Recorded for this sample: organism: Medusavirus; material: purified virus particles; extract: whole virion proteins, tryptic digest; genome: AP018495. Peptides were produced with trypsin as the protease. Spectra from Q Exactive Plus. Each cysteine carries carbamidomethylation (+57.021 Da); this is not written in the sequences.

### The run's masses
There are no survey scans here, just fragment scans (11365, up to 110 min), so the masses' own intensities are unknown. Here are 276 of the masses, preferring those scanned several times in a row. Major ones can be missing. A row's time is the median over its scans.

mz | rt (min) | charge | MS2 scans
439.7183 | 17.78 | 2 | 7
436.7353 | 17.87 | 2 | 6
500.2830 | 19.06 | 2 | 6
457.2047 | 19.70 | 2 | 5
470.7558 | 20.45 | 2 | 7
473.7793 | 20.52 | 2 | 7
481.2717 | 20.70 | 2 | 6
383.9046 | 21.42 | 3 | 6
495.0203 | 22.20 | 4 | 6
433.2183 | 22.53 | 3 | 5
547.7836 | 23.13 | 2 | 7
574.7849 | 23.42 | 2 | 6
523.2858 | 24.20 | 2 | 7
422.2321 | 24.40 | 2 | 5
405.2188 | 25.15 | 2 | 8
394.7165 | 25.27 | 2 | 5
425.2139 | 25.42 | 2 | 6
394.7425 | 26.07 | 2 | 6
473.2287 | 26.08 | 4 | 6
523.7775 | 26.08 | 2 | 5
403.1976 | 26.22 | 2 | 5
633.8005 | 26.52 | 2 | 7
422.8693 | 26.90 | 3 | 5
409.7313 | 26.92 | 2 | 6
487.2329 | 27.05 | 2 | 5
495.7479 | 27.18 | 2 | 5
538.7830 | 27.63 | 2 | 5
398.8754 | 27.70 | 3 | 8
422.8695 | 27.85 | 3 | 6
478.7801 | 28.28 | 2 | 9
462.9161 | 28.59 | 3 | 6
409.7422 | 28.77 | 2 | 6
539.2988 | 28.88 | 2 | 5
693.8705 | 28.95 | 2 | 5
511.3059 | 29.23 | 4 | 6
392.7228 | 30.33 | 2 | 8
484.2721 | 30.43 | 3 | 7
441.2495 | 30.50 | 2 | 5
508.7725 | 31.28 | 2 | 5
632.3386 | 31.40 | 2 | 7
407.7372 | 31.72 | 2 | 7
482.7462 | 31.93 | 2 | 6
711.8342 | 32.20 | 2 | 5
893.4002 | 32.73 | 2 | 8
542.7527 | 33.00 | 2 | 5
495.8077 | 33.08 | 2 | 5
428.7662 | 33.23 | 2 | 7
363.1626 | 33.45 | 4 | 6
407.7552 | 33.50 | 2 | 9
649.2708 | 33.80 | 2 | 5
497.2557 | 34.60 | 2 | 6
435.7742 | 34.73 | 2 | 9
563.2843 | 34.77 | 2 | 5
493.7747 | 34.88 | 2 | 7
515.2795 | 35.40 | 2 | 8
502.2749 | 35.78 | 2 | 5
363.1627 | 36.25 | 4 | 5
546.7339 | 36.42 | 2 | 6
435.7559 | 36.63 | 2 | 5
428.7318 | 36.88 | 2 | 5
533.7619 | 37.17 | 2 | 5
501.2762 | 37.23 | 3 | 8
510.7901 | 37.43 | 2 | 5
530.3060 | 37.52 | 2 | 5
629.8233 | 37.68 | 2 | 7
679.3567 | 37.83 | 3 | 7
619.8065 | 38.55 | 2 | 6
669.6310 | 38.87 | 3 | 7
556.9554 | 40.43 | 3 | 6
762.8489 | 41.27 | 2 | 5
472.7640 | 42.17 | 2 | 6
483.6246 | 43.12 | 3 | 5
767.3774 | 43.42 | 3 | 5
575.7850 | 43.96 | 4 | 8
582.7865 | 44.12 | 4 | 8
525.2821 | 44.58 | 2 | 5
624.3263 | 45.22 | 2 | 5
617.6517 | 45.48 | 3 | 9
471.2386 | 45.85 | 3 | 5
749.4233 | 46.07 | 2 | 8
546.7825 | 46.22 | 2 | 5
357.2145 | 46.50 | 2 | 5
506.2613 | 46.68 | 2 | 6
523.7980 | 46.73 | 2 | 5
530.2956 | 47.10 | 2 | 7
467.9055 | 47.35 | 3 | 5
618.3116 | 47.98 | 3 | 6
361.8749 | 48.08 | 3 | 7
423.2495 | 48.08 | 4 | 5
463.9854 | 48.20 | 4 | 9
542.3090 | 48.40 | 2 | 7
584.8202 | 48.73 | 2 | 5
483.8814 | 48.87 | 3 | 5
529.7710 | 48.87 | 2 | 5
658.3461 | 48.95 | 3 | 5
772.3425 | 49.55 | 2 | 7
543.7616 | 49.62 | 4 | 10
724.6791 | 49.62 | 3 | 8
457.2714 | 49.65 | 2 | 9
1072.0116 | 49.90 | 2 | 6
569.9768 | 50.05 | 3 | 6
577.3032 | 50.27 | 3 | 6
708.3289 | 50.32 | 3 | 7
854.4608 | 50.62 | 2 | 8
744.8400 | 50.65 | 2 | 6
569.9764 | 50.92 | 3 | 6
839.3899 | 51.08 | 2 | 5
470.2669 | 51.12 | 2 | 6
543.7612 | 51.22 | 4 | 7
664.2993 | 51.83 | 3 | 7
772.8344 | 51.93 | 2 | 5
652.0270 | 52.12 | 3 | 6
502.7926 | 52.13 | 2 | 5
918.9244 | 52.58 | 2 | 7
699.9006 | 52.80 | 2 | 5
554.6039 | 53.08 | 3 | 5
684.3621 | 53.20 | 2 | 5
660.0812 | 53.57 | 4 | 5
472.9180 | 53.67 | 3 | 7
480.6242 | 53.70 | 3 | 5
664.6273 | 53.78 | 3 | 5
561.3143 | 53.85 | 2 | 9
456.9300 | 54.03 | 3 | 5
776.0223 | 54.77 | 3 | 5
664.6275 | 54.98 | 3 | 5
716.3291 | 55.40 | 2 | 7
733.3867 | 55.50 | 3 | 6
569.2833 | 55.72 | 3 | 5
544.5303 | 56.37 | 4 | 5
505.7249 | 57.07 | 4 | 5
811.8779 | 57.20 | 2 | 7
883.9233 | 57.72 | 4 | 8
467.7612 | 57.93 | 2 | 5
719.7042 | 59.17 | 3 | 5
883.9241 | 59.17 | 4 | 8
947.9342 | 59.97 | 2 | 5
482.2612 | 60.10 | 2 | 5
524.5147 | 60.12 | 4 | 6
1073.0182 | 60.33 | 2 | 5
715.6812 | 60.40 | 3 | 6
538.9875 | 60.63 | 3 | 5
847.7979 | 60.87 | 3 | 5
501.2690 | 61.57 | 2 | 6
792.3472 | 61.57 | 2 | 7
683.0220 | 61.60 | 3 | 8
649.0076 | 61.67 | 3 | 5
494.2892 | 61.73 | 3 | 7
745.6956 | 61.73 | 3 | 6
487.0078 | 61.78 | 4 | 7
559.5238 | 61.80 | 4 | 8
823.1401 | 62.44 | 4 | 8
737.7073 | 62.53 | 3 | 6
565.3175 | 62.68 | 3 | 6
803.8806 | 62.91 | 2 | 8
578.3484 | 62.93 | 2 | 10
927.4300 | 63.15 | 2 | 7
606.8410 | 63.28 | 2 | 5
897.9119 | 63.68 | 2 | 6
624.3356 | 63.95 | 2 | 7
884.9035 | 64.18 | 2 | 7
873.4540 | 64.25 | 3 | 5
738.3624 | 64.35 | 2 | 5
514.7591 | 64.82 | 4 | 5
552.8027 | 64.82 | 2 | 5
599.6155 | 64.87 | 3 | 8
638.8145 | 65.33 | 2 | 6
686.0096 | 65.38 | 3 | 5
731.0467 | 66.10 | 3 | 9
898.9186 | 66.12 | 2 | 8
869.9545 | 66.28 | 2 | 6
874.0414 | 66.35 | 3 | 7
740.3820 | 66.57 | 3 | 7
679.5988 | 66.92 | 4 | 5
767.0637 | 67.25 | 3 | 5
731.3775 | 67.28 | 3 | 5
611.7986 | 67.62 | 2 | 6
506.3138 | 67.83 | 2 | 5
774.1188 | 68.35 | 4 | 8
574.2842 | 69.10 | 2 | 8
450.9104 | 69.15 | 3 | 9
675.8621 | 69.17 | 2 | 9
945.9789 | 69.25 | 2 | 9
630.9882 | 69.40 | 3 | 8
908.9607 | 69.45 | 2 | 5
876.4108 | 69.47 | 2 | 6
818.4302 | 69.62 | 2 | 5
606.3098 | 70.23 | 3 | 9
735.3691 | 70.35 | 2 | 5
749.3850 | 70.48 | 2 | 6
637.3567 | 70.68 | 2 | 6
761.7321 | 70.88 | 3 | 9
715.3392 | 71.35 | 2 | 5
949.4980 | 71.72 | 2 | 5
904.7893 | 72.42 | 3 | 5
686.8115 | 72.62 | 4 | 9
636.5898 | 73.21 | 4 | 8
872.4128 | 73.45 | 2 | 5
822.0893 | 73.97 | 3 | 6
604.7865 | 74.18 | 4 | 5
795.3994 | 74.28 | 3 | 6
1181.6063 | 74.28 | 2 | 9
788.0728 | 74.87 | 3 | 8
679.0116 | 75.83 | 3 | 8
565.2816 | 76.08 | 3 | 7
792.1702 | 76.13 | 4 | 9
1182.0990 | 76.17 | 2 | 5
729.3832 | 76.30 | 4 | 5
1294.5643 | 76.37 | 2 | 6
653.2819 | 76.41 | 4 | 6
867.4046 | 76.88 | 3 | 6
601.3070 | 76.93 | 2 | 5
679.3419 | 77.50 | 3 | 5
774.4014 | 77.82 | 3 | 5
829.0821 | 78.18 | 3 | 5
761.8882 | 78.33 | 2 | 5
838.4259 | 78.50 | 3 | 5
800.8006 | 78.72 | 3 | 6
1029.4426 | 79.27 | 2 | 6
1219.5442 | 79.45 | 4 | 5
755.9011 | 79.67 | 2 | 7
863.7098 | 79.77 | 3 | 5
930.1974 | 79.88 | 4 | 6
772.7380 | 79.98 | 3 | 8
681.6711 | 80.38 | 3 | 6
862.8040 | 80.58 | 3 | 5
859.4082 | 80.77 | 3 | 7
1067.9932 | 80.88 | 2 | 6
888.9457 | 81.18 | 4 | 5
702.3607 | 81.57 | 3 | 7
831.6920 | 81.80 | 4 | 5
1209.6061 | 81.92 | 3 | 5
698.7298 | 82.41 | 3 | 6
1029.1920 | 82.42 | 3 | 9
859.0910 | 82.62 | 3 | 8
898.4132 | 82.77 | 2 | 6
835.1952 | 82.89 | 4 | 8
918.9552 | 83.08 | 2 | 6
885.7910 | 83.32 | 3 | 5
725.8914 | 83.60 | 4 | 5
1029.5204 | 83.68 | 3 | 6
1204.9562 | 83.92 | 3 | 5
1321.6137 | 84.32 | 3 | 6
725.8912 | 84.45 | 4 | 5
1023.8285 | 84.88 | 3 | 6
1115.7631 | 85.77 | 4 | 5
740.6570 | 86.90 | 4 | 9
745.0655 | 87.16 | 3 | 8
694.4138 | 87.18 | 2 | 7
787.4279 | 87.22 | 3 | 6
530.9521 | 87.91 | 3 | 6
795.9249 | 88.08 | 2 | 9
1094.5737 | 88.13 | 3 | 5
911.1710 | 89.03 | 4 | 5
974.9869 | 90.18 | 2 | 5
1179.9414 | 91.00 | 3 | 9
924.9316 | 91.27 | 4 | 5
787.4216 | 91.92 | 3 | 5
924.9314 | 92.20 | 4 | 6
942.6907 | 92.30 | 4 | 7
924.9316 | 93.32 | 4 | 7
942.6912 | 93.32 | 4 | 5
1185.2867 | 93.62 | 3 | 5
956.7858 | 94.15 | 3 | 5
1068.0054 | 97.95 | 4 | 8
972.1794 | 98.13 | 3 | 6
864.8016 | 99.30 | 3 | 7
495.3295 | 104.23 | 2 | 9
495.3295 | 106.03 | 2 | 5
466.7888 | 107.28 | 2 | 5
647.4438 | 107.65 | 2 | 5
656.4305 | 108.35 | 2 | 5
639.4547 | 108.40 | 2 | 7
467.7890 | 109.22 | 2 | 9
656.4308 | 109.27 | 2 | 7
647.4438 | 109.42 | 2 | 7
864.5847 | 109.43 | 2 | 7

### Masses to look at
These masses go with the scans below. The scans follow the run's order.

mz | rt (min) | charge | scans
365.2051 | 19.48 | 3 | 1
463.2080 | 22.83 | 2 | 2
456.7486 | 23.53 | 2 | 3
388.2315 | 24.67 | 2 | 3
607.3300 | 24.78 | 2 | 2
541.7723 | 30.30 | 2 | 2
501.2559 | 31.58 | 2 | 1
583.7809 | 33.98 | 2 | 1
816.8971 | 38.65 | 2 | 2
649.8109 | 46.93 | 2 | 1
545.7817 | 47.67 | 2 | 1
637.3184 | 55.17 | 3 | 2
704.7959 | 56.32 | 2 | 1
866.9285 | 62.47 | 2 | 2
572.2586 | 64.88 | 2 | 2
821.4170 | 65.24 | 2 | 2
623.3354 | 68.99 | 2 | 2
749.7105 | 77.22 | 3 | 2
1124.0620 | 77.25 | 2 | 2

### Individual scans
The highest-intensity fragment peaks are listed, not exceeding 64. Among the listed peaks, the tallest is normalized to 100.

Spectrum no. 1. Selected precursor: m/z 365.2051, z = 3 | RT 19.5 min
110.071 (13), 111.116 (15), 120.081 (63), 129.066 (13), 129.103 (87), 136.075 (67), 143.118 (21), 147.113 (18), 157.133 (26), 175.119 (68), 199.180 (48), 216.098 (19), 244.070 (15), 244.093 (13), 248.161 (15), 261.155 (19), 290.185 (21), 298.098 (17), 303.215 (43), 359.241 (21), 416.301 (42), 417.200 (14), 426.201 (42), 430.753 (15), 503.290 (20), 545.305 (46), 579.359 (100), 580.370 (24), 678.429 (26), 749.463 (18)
Possible identities: {"TNEAVYLKR": "very high, 99%"}
Labelled peaks:
ion	m/z
y1	175.12
y2	303.22
y3	416.30
y4	579.36
y4^2+	290.19
y5	678.43
y6	749.46
b2	216.10
y7-H2O^2+	430.75
internal NE	244.09
immonium Y	136.08

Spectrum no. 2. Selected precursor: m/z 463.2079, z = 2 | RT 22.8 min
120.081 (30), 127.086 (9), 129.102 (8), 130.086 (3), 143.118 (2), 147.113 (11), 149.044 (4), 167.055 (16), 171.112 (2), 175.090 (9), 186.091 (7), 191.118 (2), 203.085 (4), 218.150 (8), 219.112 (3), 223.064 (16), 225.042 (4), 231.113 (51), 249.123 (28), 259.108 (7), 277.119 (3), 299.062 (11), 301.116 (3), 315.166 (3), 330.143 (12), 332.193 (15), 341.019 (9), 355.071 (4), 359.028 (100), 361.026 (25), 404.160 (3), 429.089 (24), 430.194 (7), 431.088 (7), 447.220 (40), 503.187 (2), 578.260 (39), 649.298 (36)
Possible identities: {"EFAMDNAK": "very high, 99%"}
Labelled peaks:
ion	m/z
y1	147.11
y2	218.15
y3	332.19
y4	447.22
y5	578.26
y6	649.30
b2	277.12
y1-H2O	129.10
y1-NH3	130.09
y3-NH3	315.17
y4-NH3	430.19
b2-H2O	259.11
b3-H2O	330.14
a2	249.12
internal AM-CO	175.09
internal FA-CO	191.12
internal AM	203.09
internal FA	219.11
internal DNA	301.12
immonium F	120.08

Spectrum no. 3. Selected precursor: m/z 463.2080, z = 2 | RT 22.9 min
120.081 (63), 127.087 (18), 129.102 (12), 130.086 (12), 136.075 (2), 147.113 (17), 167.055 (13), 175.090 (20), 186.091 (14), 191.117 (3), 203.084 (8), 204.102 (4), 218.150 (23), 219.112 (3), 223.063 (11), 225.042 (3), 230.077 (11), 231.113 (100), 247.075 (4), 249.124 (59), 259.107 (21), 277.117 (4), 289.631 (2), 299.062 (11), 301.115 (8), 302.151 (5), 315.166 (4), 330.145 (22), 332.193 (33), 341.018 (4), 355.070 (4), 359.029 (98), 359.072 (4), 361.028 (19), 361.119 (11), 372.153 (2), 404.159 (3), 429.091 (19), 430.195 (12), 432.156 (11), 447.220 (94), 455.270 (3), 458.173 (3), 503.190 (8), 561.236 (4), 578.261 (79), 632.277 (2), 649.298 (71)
Same precursor as scan 2 and at about the same time. Recurring here: scan 2's b2, y1, y2, y3, y4, y5 and y6.
Possible identities: {"EFAMDNAK": "very high, 99%"}
Labelled peaks:
ion	m/z
y1	147.11
y2	218.15
y3	332.19
y4	447.22
y5	578.26
y5^2+	289.63
y6	649.30
b2	277.12
y1-H2O	129.10
y1-NH3	130.09
y3-NH3	315.17
y4-NH3	430.20
y5-NH3	561.24
y6-NH3	632.28
b2-H2O	259.11
b3-H2O	330.15
a2	249.12
internal AM-CO	175.09
internal FA-CO	191.12
internal AM	203.08
internal FA	219.11
internal DN	230.08
internal MD	247.08
internal DNA	301.12
internal MDN	361.12
internal AMDN	432.16
immonium F	120.08

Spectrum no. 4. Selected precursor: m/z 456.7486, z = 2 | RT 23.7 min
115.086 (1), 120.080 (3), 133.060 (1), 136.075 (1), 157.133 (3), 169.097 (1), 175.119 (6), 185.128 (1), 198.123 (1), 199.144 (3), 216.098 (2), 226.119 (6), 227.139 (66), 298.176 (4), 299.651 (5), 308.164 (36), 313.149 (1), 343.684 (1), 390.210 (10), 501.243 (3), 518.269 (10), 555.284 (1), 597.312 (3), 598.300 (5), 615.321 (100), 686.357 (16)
Possible identities: unassigned

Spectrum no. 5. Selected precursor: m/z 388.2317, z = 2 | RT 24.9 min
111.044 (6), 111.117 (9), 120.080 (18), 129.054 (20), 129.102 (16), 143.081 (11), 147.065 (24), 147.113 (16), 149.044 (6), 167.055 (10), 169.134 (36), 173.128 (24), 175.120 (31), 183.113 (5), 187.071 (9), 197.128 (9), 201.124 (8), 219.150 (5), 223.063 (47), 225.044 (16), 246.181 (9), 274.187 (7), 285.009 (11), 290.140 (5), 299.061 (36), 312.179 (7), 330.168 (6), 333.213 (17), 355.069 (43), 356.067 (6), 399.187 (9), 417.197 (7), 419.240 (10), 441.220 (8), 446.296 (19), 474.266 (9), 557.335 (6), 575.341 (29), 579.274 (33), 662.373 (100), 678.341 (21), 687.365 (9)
Possible identities: {"LSELSVK": "very high, 98%"}
Labelled peaks:
ion	m/z
y1	147.11
y2	246.18
y3	333.21
y4	446.30
y5	575.34
y6	662.37
b2	201.12
b3	330.17
y1-H2O	129.10
y5-H2O	557.34
b2-H2O	183.11
a2	173.13
internal SELS	417.20

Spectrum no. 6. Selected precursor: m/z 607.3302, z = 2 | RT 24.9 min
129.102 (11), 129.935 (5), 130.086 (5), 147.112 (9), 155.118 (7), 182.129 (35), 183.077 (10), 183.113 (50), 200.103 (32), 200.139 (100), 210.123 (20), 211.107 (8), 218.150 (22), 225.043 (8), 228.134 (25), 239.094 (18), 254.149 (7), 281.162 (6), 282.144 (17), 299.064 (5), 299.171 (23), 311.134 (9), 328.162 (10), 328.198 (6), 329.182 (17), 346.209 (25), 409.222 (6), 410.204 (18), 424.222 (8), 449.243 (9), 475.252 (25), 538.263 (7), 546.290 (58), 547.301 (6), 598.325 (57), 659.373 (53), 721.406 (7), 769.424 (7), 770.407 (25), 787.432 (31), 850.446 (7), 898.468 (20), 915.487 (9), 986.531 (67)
Possible identities: {"QVAQQLAEQAK": "very high, 99%"}
Labelled peaks:
ion	m/z
y1	147.11
y2	218.15
y3	346.21
y4	475.25
y5	546.29
y6	659.37
y7	787.43
y8	915.49
y9	986.53
b2	228.13
b3	299.17
y1-H2O	129.10
y1-NH3	130.09
y3-H2O	328.20
y3-NH3	329.18
y7-H2O	769.42
y7-NH3	770.41
y8-NH3	898.47
y8-H2O^2+	449.24
b2-H2O	210.12
b2-NH3	211.11
b3-H2O	281.16
b3-NH3	282.14
b4-H2O	409.22
b4-NH3	410.20
b5-NH3	538.26
b7-H2O	721.41
b8-H2O	850.45
a2	200.14
parent-H2O^2+	598.33
internal AQ	200.10
internal AQQ	328.16

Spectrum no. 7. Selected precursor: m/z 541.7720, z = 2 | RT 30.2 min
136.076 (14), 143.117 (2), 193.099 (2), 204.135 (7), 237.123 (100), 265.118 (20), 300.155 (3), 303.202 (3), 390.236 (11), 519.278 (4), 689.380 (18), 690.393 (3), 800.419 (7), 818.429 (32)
Possible identities: {"TYEGIESVGK": "very high, 99%"}
Labelled peaks:
ion	m/z
y2	204.14
y3	303.20
y4	390.24
y5	519.28
y7	689.38
y8	818.43
b2	265.12
y8-H2O	800.42
a2	237.12
internal EGI	300.16
immonium Y	136.08

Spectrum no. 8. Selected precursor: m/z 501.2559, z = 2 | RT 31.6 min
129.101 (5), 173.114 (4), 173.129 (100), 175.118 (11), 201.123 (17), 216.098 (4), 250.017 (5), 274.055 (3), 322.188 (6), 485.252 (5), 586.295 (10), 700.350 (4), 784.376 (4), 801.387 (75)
Possible identities: {"TVTNTYFR": "very high, 98%"}
Labelled peaks:
ion	m/z
y1	175.12
y2	322.19
y3	485.25
y4	586.30
y5	700.35
y6	801.39
b2	201.12
y6-NH3	784.38
a2	173.13
internal TN	216.10

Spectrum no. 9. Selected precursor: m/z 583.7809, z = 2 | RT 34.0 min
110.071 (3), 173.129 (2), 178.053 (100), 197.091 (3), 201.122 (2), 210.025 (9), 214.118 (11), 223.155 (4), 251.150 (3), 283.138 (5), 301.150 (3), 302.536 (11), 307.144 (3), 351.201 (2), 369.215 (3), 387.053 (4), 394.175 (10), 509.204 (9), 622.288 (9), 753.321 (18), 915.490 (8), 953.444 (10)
Possible identities: {"VNSIMLDSCK": "very high, 99%"}
Labelled peaks:
ion	m/z
y2	307.14
y3	394.18
y4	509.20
y5	622.29
y6	753.32
y8	953.44
b2	214.12
b3	301.15
b2-NH3	197.09
b3-H2O	283.14

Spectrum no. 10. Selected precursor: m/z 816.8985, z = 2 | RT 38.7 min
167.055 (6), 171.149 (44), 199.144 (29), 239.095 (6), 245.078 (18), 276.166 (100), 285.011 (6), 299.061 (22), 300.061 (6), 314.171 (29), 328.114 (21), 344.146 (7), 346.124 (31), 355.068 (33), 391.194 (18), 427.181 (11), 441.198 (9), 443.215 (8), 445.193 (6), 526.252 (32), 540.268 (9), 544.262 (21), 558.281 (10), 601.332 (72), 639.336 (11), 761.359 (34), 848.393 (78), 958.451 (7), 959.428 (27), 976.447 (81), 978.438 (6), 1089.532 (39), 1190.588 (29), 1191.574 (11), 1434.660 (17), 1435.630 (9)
Possible identities: {"VVDETIQSCPIDTR": "very high, 99%"}
Labelled peaks:
ion	m/z
y2	276.17
y3	391.19
y5	601.33
y6	761.36
y7	848.39
y8	976.45
y9	1089.53
y10	1190.59
y12	1434.66
b2	199.14
b3	314.17
b4	443.22
b5	544.26
y8-H2O	958.45
y8-NH3	959.43
b5-H2O	526.25
b6-H2O	639.34
a2	171.15
internal DE	245.08
internal DET-H2O	328.11
internal VDE	344.15
internal DET	346.12
internal VDET	445.19

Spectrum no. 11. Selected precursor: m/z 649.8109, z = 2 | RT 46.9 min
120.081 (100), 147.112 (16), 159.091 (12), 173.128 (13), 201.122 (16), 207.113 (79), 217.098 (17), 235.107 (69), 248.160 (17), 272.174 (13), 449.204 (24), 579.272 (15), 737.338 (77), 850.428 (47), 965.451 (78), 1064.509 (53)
Possible identities: {"FSVDLSADSETK": "very high, 99%"}
Labelled peaks:
ion	m/z
y1	147.11
y2	248.16
y5	579.27
y7	737.34
y8	850.43
y9	965.45
y10	1064.51
b2	235.11
b4	449.20
b2-H2O	217.10
a2	207.11
internal LS-CO	173.13
internal LS	201.12
immonium F	120.08

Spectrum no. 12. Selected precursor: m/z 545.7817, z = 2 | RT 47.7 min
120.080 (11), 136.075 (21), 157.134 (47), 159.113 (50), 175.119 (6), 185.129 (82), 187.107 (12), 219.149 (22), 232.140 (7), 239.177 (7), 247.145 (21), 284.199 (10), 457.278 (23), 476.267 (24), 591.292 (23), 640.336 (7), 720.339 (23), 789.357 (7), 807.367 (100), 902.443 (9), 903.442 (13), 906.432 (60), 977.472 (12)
Possible identities: {"LAVSEDMLGR": "very high, 99%"}
Labelled peaks:
ion	m/z
y1	175.12
y2	232.14
y4	476.27
y5	591.29
y6	720.34
y7	807.37
y8	906.43
y9	977.47
b2	185.13
b3	284.20
y7-H2O	789.36
a2	157.13
internal VS-CO	159.11
internal VS	187.11

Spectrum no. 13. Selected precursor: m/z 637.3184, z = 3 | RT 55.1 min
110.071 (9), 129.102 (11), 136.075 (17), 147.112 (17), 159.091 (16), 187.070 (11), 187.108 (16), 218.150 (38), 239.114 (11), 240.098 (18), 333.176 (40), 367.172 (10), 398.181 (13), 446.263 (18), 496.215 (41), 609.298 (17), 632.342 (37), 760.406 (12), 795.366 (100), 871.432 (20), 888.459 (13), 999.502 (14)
Possible identities: {"HTQELADVQQQWLDAK": "very high, 99%"}
Labelled peaks:
ion	m/z
y1	147.11
y2	218.15
y3	333.18
y4	446.26
y5	632.34
y6	760.41
y7	888.46
b2	239.11
b3	367.17
b4	496.22
b5	609.30
b7	795.37
b7^2+	398.18
y1-H2O	129.10
y7-NH3	871.43
y8-NH3	999.50
b4-NH3^2+	240.10
internal AD	187.07
immonium H	110.07
immonium W	159.09

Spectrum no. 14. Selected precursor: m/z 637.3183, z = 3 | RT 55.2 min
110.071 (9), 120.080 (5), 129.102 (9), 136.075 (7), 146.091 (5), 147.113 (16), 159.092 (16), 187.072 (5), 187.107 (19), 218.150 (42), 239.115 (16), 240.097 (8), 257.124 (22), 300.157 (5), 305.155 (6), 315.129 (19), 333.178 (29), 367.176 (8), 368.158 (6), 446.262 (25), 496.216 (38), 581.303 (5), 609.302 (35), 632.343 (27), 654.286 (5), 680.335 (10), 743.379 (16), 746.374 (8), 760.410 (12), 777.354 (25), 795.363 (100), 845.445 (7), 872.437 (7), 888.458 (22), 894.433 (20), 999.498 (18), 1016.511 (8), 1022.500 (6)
The same precursor as scan 13 and at about the same time. Recurring here: that scan's b7, y1, y2, y3, y4, y5, y6 and y7.
Possible identities: {"HTQELADVQQQWLDAK": "very high, 99%"}
Labelled peaks:
ion	m/z
y1	147.11
y2	218.15
y3	333.18
y4	446.26
y5	632.34
y6	760.41
y7	888.46
y8	1016.51
b2	239.12
b3	367.18
b4	496.22
b5	609.30
b5^2+	305.16
b6	680.34
b7	795.36
b8	894.43
b9	1022.50
y1-H2O	129.10
y6-NH3	743.38
y8-NH3	999.50
b4-NH3^2+	240.10
b7-H2O	777.35
a5	581.30
internal AD	187.07
internal QQ	257.12
internal LAD	300.16
immonium H	110.07
immonium W	159.09

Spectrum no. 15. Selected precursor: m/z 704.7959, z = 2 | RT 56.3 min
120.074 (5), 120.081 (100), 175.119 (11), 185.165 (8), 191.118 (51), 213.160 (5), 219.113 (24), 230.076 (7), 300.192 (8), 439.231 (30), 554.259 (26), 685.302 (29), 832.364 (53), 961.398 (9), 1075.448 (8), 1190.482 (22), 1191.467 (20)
Possible identities: {"FADNEFMDTYR": "very high, 99%"}
Labelled peaks:
ion	m/z
y1	175.12
y3	439.23
y4	554.26
y5	685.30
y6	832.36
y7	961.40
y8	1075.45
y9	1190.48
b2	219.11
a2	191.12
internal DN	230.08
immonium F	120.08

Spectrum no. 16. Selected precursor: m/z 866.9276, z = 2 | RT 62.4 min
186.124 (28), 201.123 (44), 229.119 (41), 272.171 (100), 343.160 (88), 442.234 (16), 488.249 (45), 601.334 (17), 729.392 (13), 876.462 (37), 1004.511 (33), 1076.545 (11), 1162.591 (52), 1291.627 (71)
Possible identities: {"DLNVESAQFQLSEPR": "very high, 99%"}
Labelled peaks:
ion	m/z
y2	272.17
y4	488.25
y5	601.33
y6	729.39
y7	876.46
y8	1004.51
y10	1162.59
y11	1291.63
b2	229.12
b3	343.16
b4	442.23
a2	201.12

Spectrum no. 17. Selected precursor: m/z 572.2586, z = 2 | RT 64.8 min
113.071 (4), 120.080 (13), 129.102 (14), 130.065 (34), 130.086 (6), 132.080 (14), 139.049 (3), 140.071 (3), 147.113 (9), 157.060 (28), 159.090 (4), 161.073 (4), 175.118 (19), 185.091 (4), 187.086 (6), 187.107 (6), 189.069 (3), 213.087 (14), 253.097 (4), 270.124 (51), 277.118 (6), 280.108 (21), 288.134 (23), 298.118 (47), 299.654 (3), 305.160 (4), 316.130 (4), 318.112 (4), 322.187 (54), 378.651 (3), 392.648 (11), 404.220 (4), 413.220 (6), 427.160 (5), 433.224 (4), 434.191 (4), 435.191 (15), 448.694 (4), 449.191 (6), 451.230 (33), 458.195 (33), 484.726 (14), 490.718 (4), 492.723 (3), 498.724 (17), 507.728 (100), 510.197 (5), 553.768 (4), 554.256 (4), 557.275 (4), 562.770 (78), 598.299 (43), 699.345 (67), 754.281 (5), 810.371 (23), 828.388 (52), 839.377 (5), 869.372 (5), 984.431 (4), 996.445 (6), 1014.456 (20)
Possible identities: {"EWETFEFR": "very high, 99%"}
Labelled peaks:
ion	m/z
y1	175.12
y2	322.19
y3	451.23
y4	598.30
y4^2+	299.65
y5	699.35
y6	828.39
y7	1014.46
b2	316.13
y2-NH3	305.16
y3-H2O	433.22
y6-H2O	810.37
y7-H2O	996.45
y7-H2O^2+	498.72
b2-H2O	298.12
b3-H2O	427.16
a2	288.13
internal FE	277.12
immonium F	120.08
immonium W	159.09

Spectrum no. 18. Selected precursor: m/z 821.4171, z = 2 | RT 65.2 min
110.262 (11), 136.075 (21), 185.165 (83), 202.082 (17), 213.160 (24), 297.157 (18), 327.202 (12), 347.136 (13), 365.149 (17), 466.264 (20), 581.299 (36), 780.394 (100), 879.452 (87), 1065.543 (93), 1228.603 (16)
Possible identities: {"VLNSYWVAQDATFK": "very high, 99%"}
Labelled peaks:
ion	m/z
y4	466.26
y5	581.30
y7	780.39
y8	879.45
y9	1065.54
y10	1228.60
b2	213.16
b3	327.20
a2	185.17
internal NS	202.08
internal NSY-H2O	347.14
internal NSY	365.15
immonium Y	136.08

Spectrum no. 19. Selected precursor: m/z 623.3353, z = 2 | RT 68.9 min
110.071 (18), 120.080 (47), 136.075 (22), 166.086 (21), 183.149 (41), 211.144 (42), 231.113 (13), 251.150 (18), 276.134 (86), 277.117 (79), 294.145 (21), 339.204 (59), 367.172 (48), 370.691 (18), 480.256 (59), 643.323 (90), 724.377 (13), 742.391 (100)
Possible identities: {"TQHIYVPLQF": "very high, 99%"}
Labelled peaks:
ion	m/z
y1	166.09
y2	294.15
b3	367.17
b4	480.26
b5	643.32
b6	742.39
y2-H2O	276.13
y2-NH3	277.12
b6-H2O	724.38
internal PL-CO	183.15
internal PL	211.14
internal HI	251.15
internal PLQ	339.20
immonium H	110.07
immonium F	120.08
immonium Y	136.08

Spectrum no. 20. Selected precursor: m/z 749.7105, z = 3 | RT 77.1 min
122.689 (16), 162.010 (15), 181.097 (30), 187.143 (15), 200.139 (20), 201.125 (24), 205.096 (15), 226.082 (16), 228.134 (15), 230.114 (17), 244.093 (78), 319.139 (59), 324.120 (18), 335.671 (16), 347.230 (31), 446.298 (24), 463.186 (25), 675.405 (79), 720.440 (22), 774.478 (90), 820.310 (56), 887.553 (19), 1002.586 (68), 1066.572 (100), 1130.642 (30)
Possible identities: {"QDPYSDNPTVQDLVTQVSLK": "high, 90%"}
Labelled peaks:
ion	m/z
y3	347.23
y4	446.30
y6	675.41
y7	774.48
y8	887.55
y9	1002.59
y10	1130.64
b2	244.09
b7	820.31
b2-H2O	226.08
b3-NH3	324.12
internal VQ-CO	200.14
internal TV	201.13
internal VQ	228.13
internal TQ	230.11
internal DPYS	463.19

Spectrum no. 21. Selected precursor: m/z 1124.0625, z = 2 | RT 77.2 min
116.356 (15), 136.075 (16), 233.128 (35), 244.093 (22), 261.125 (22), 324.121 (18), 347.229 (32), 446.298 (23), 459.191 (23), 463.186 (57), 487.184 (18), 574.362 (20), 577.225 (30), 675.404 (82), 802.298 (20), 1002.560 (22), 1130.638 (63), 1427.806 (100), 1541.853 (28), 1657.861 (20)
Same neutral mass as scan 20, at another charge and at about the same time. Recurring here: scan 20's b2, y3, y4, y6 and y10.
Possible identities: {"QDPYSDNPTVQDLVTQVSLK": "high, 90%"}
Labelled peaks:
ion	m/z
y3	347.23
y4	446.30
y6	675.40
y10	1130.64
y13	1427.81
y14	1541.85
b2	244.09
b3-NH3	324.12
b4-NH3	487.18
b7-H2O	802.30
internal PY-CO	233.13
internal PY	261.13
internal DPYS	463.19
internal PYSDN	577.23
immonium Y	136.08

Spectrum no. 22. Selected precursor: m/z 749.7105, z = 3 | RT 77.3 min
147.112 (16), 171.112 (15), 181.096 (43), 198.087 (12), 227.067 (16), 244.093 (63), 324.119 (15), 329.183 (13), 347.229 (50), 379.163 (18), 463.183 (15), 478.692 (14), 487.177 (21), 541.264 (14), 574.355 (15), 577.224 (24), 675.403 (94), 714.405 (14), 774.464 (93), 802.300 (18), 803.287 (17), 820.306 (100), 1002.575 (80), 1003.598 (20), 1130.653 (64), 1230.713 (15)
The same precursor as scan 20 and at about the same time. The peaks in common include scan 20's b2, b7, y3, y6, y7, y9 and y10.
Possible identities: {"QDPYSDNPTVQDLVTQVSLK": "high, 90%"}
Labelled peaks:
ion	m/z
y1	147.11
y3	347.23
y5	574.36
y6	675.40
y7	774.46
y9	1002.58
y10	1130.65
y13^2+	714.41
b2	244.09
b7	820.31
b2-NH3	227.07
b3-NH3	324.12
b4-NH3	487.18
b7-H2O	802.30
b7-NH3	803.29
internal TVQ	329.18
internal DPYS	463.18
internal PTVQD	541.26
internal PYSDN	577.22

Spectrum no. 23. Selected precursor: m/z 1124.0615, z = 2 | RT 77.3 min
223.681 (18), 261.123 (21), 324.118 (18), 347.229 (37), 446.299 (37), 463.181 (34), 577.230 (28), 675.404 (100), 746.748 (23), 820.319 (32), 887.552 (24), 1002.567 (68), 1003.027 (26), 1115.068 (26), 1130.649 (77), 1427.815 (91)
Same neutral mass as scan 20, at another charge and at about the same time. The peaks in common include that scan's b7, y3, y4, y6, y8, y9 and y10.
Possible identities: {"QDPYSDNPTVQDLVTQVSLK": "high, 90%"}
Labelled peaks:
ion	m/z
y3	347.23
y4	446.30
y6	675.40
y8	887.55
y9	1002.57
y10	1130.65
y13	1427.82
b7	820.32
b3-NH3	324.12
parent-H2O^2+	1115.07
internal PY	261.12
internal DPYS	463.18
internal PYSDN	577.23

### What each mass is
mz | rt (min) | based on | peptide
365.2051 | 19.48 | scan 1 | TNEAVYLKR
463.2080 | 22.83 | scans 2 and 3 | EFAMDNAK
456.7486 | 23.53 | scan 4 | unknown
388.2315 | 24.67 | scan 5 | LSELSVK
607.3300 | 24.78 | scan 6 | QVAQQLAEQAK
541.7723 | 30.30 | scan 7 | TYEGIESVGK
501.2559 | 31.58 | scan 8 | TVTNTYFR
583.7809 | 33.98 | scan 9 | VNSIMLDSCK
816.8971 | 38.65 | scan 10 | VVDETIQSCPIDTR
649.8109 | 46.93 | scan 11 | FSVDLSADSETK
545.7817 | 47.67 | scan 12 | LAVSEDMLGR
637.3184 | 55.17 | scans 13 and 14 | HTQELADVQQQWLDAK
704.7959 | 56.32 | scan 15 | FADNEFMDTYR
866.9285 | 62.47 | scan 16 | DLNVESAQFQLSEPR
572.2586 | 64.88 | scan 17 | EWETFEFR
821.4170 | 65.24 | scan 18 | VLNSYWVAQDATFK
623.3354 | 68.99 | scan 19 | TQHIYVPLQF
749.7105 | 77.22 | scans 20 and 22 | QDPYSDNPTVQDLVTQVSLK
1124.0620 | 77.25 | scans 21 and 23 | QDPYSDNPTVQDLVTQVSLK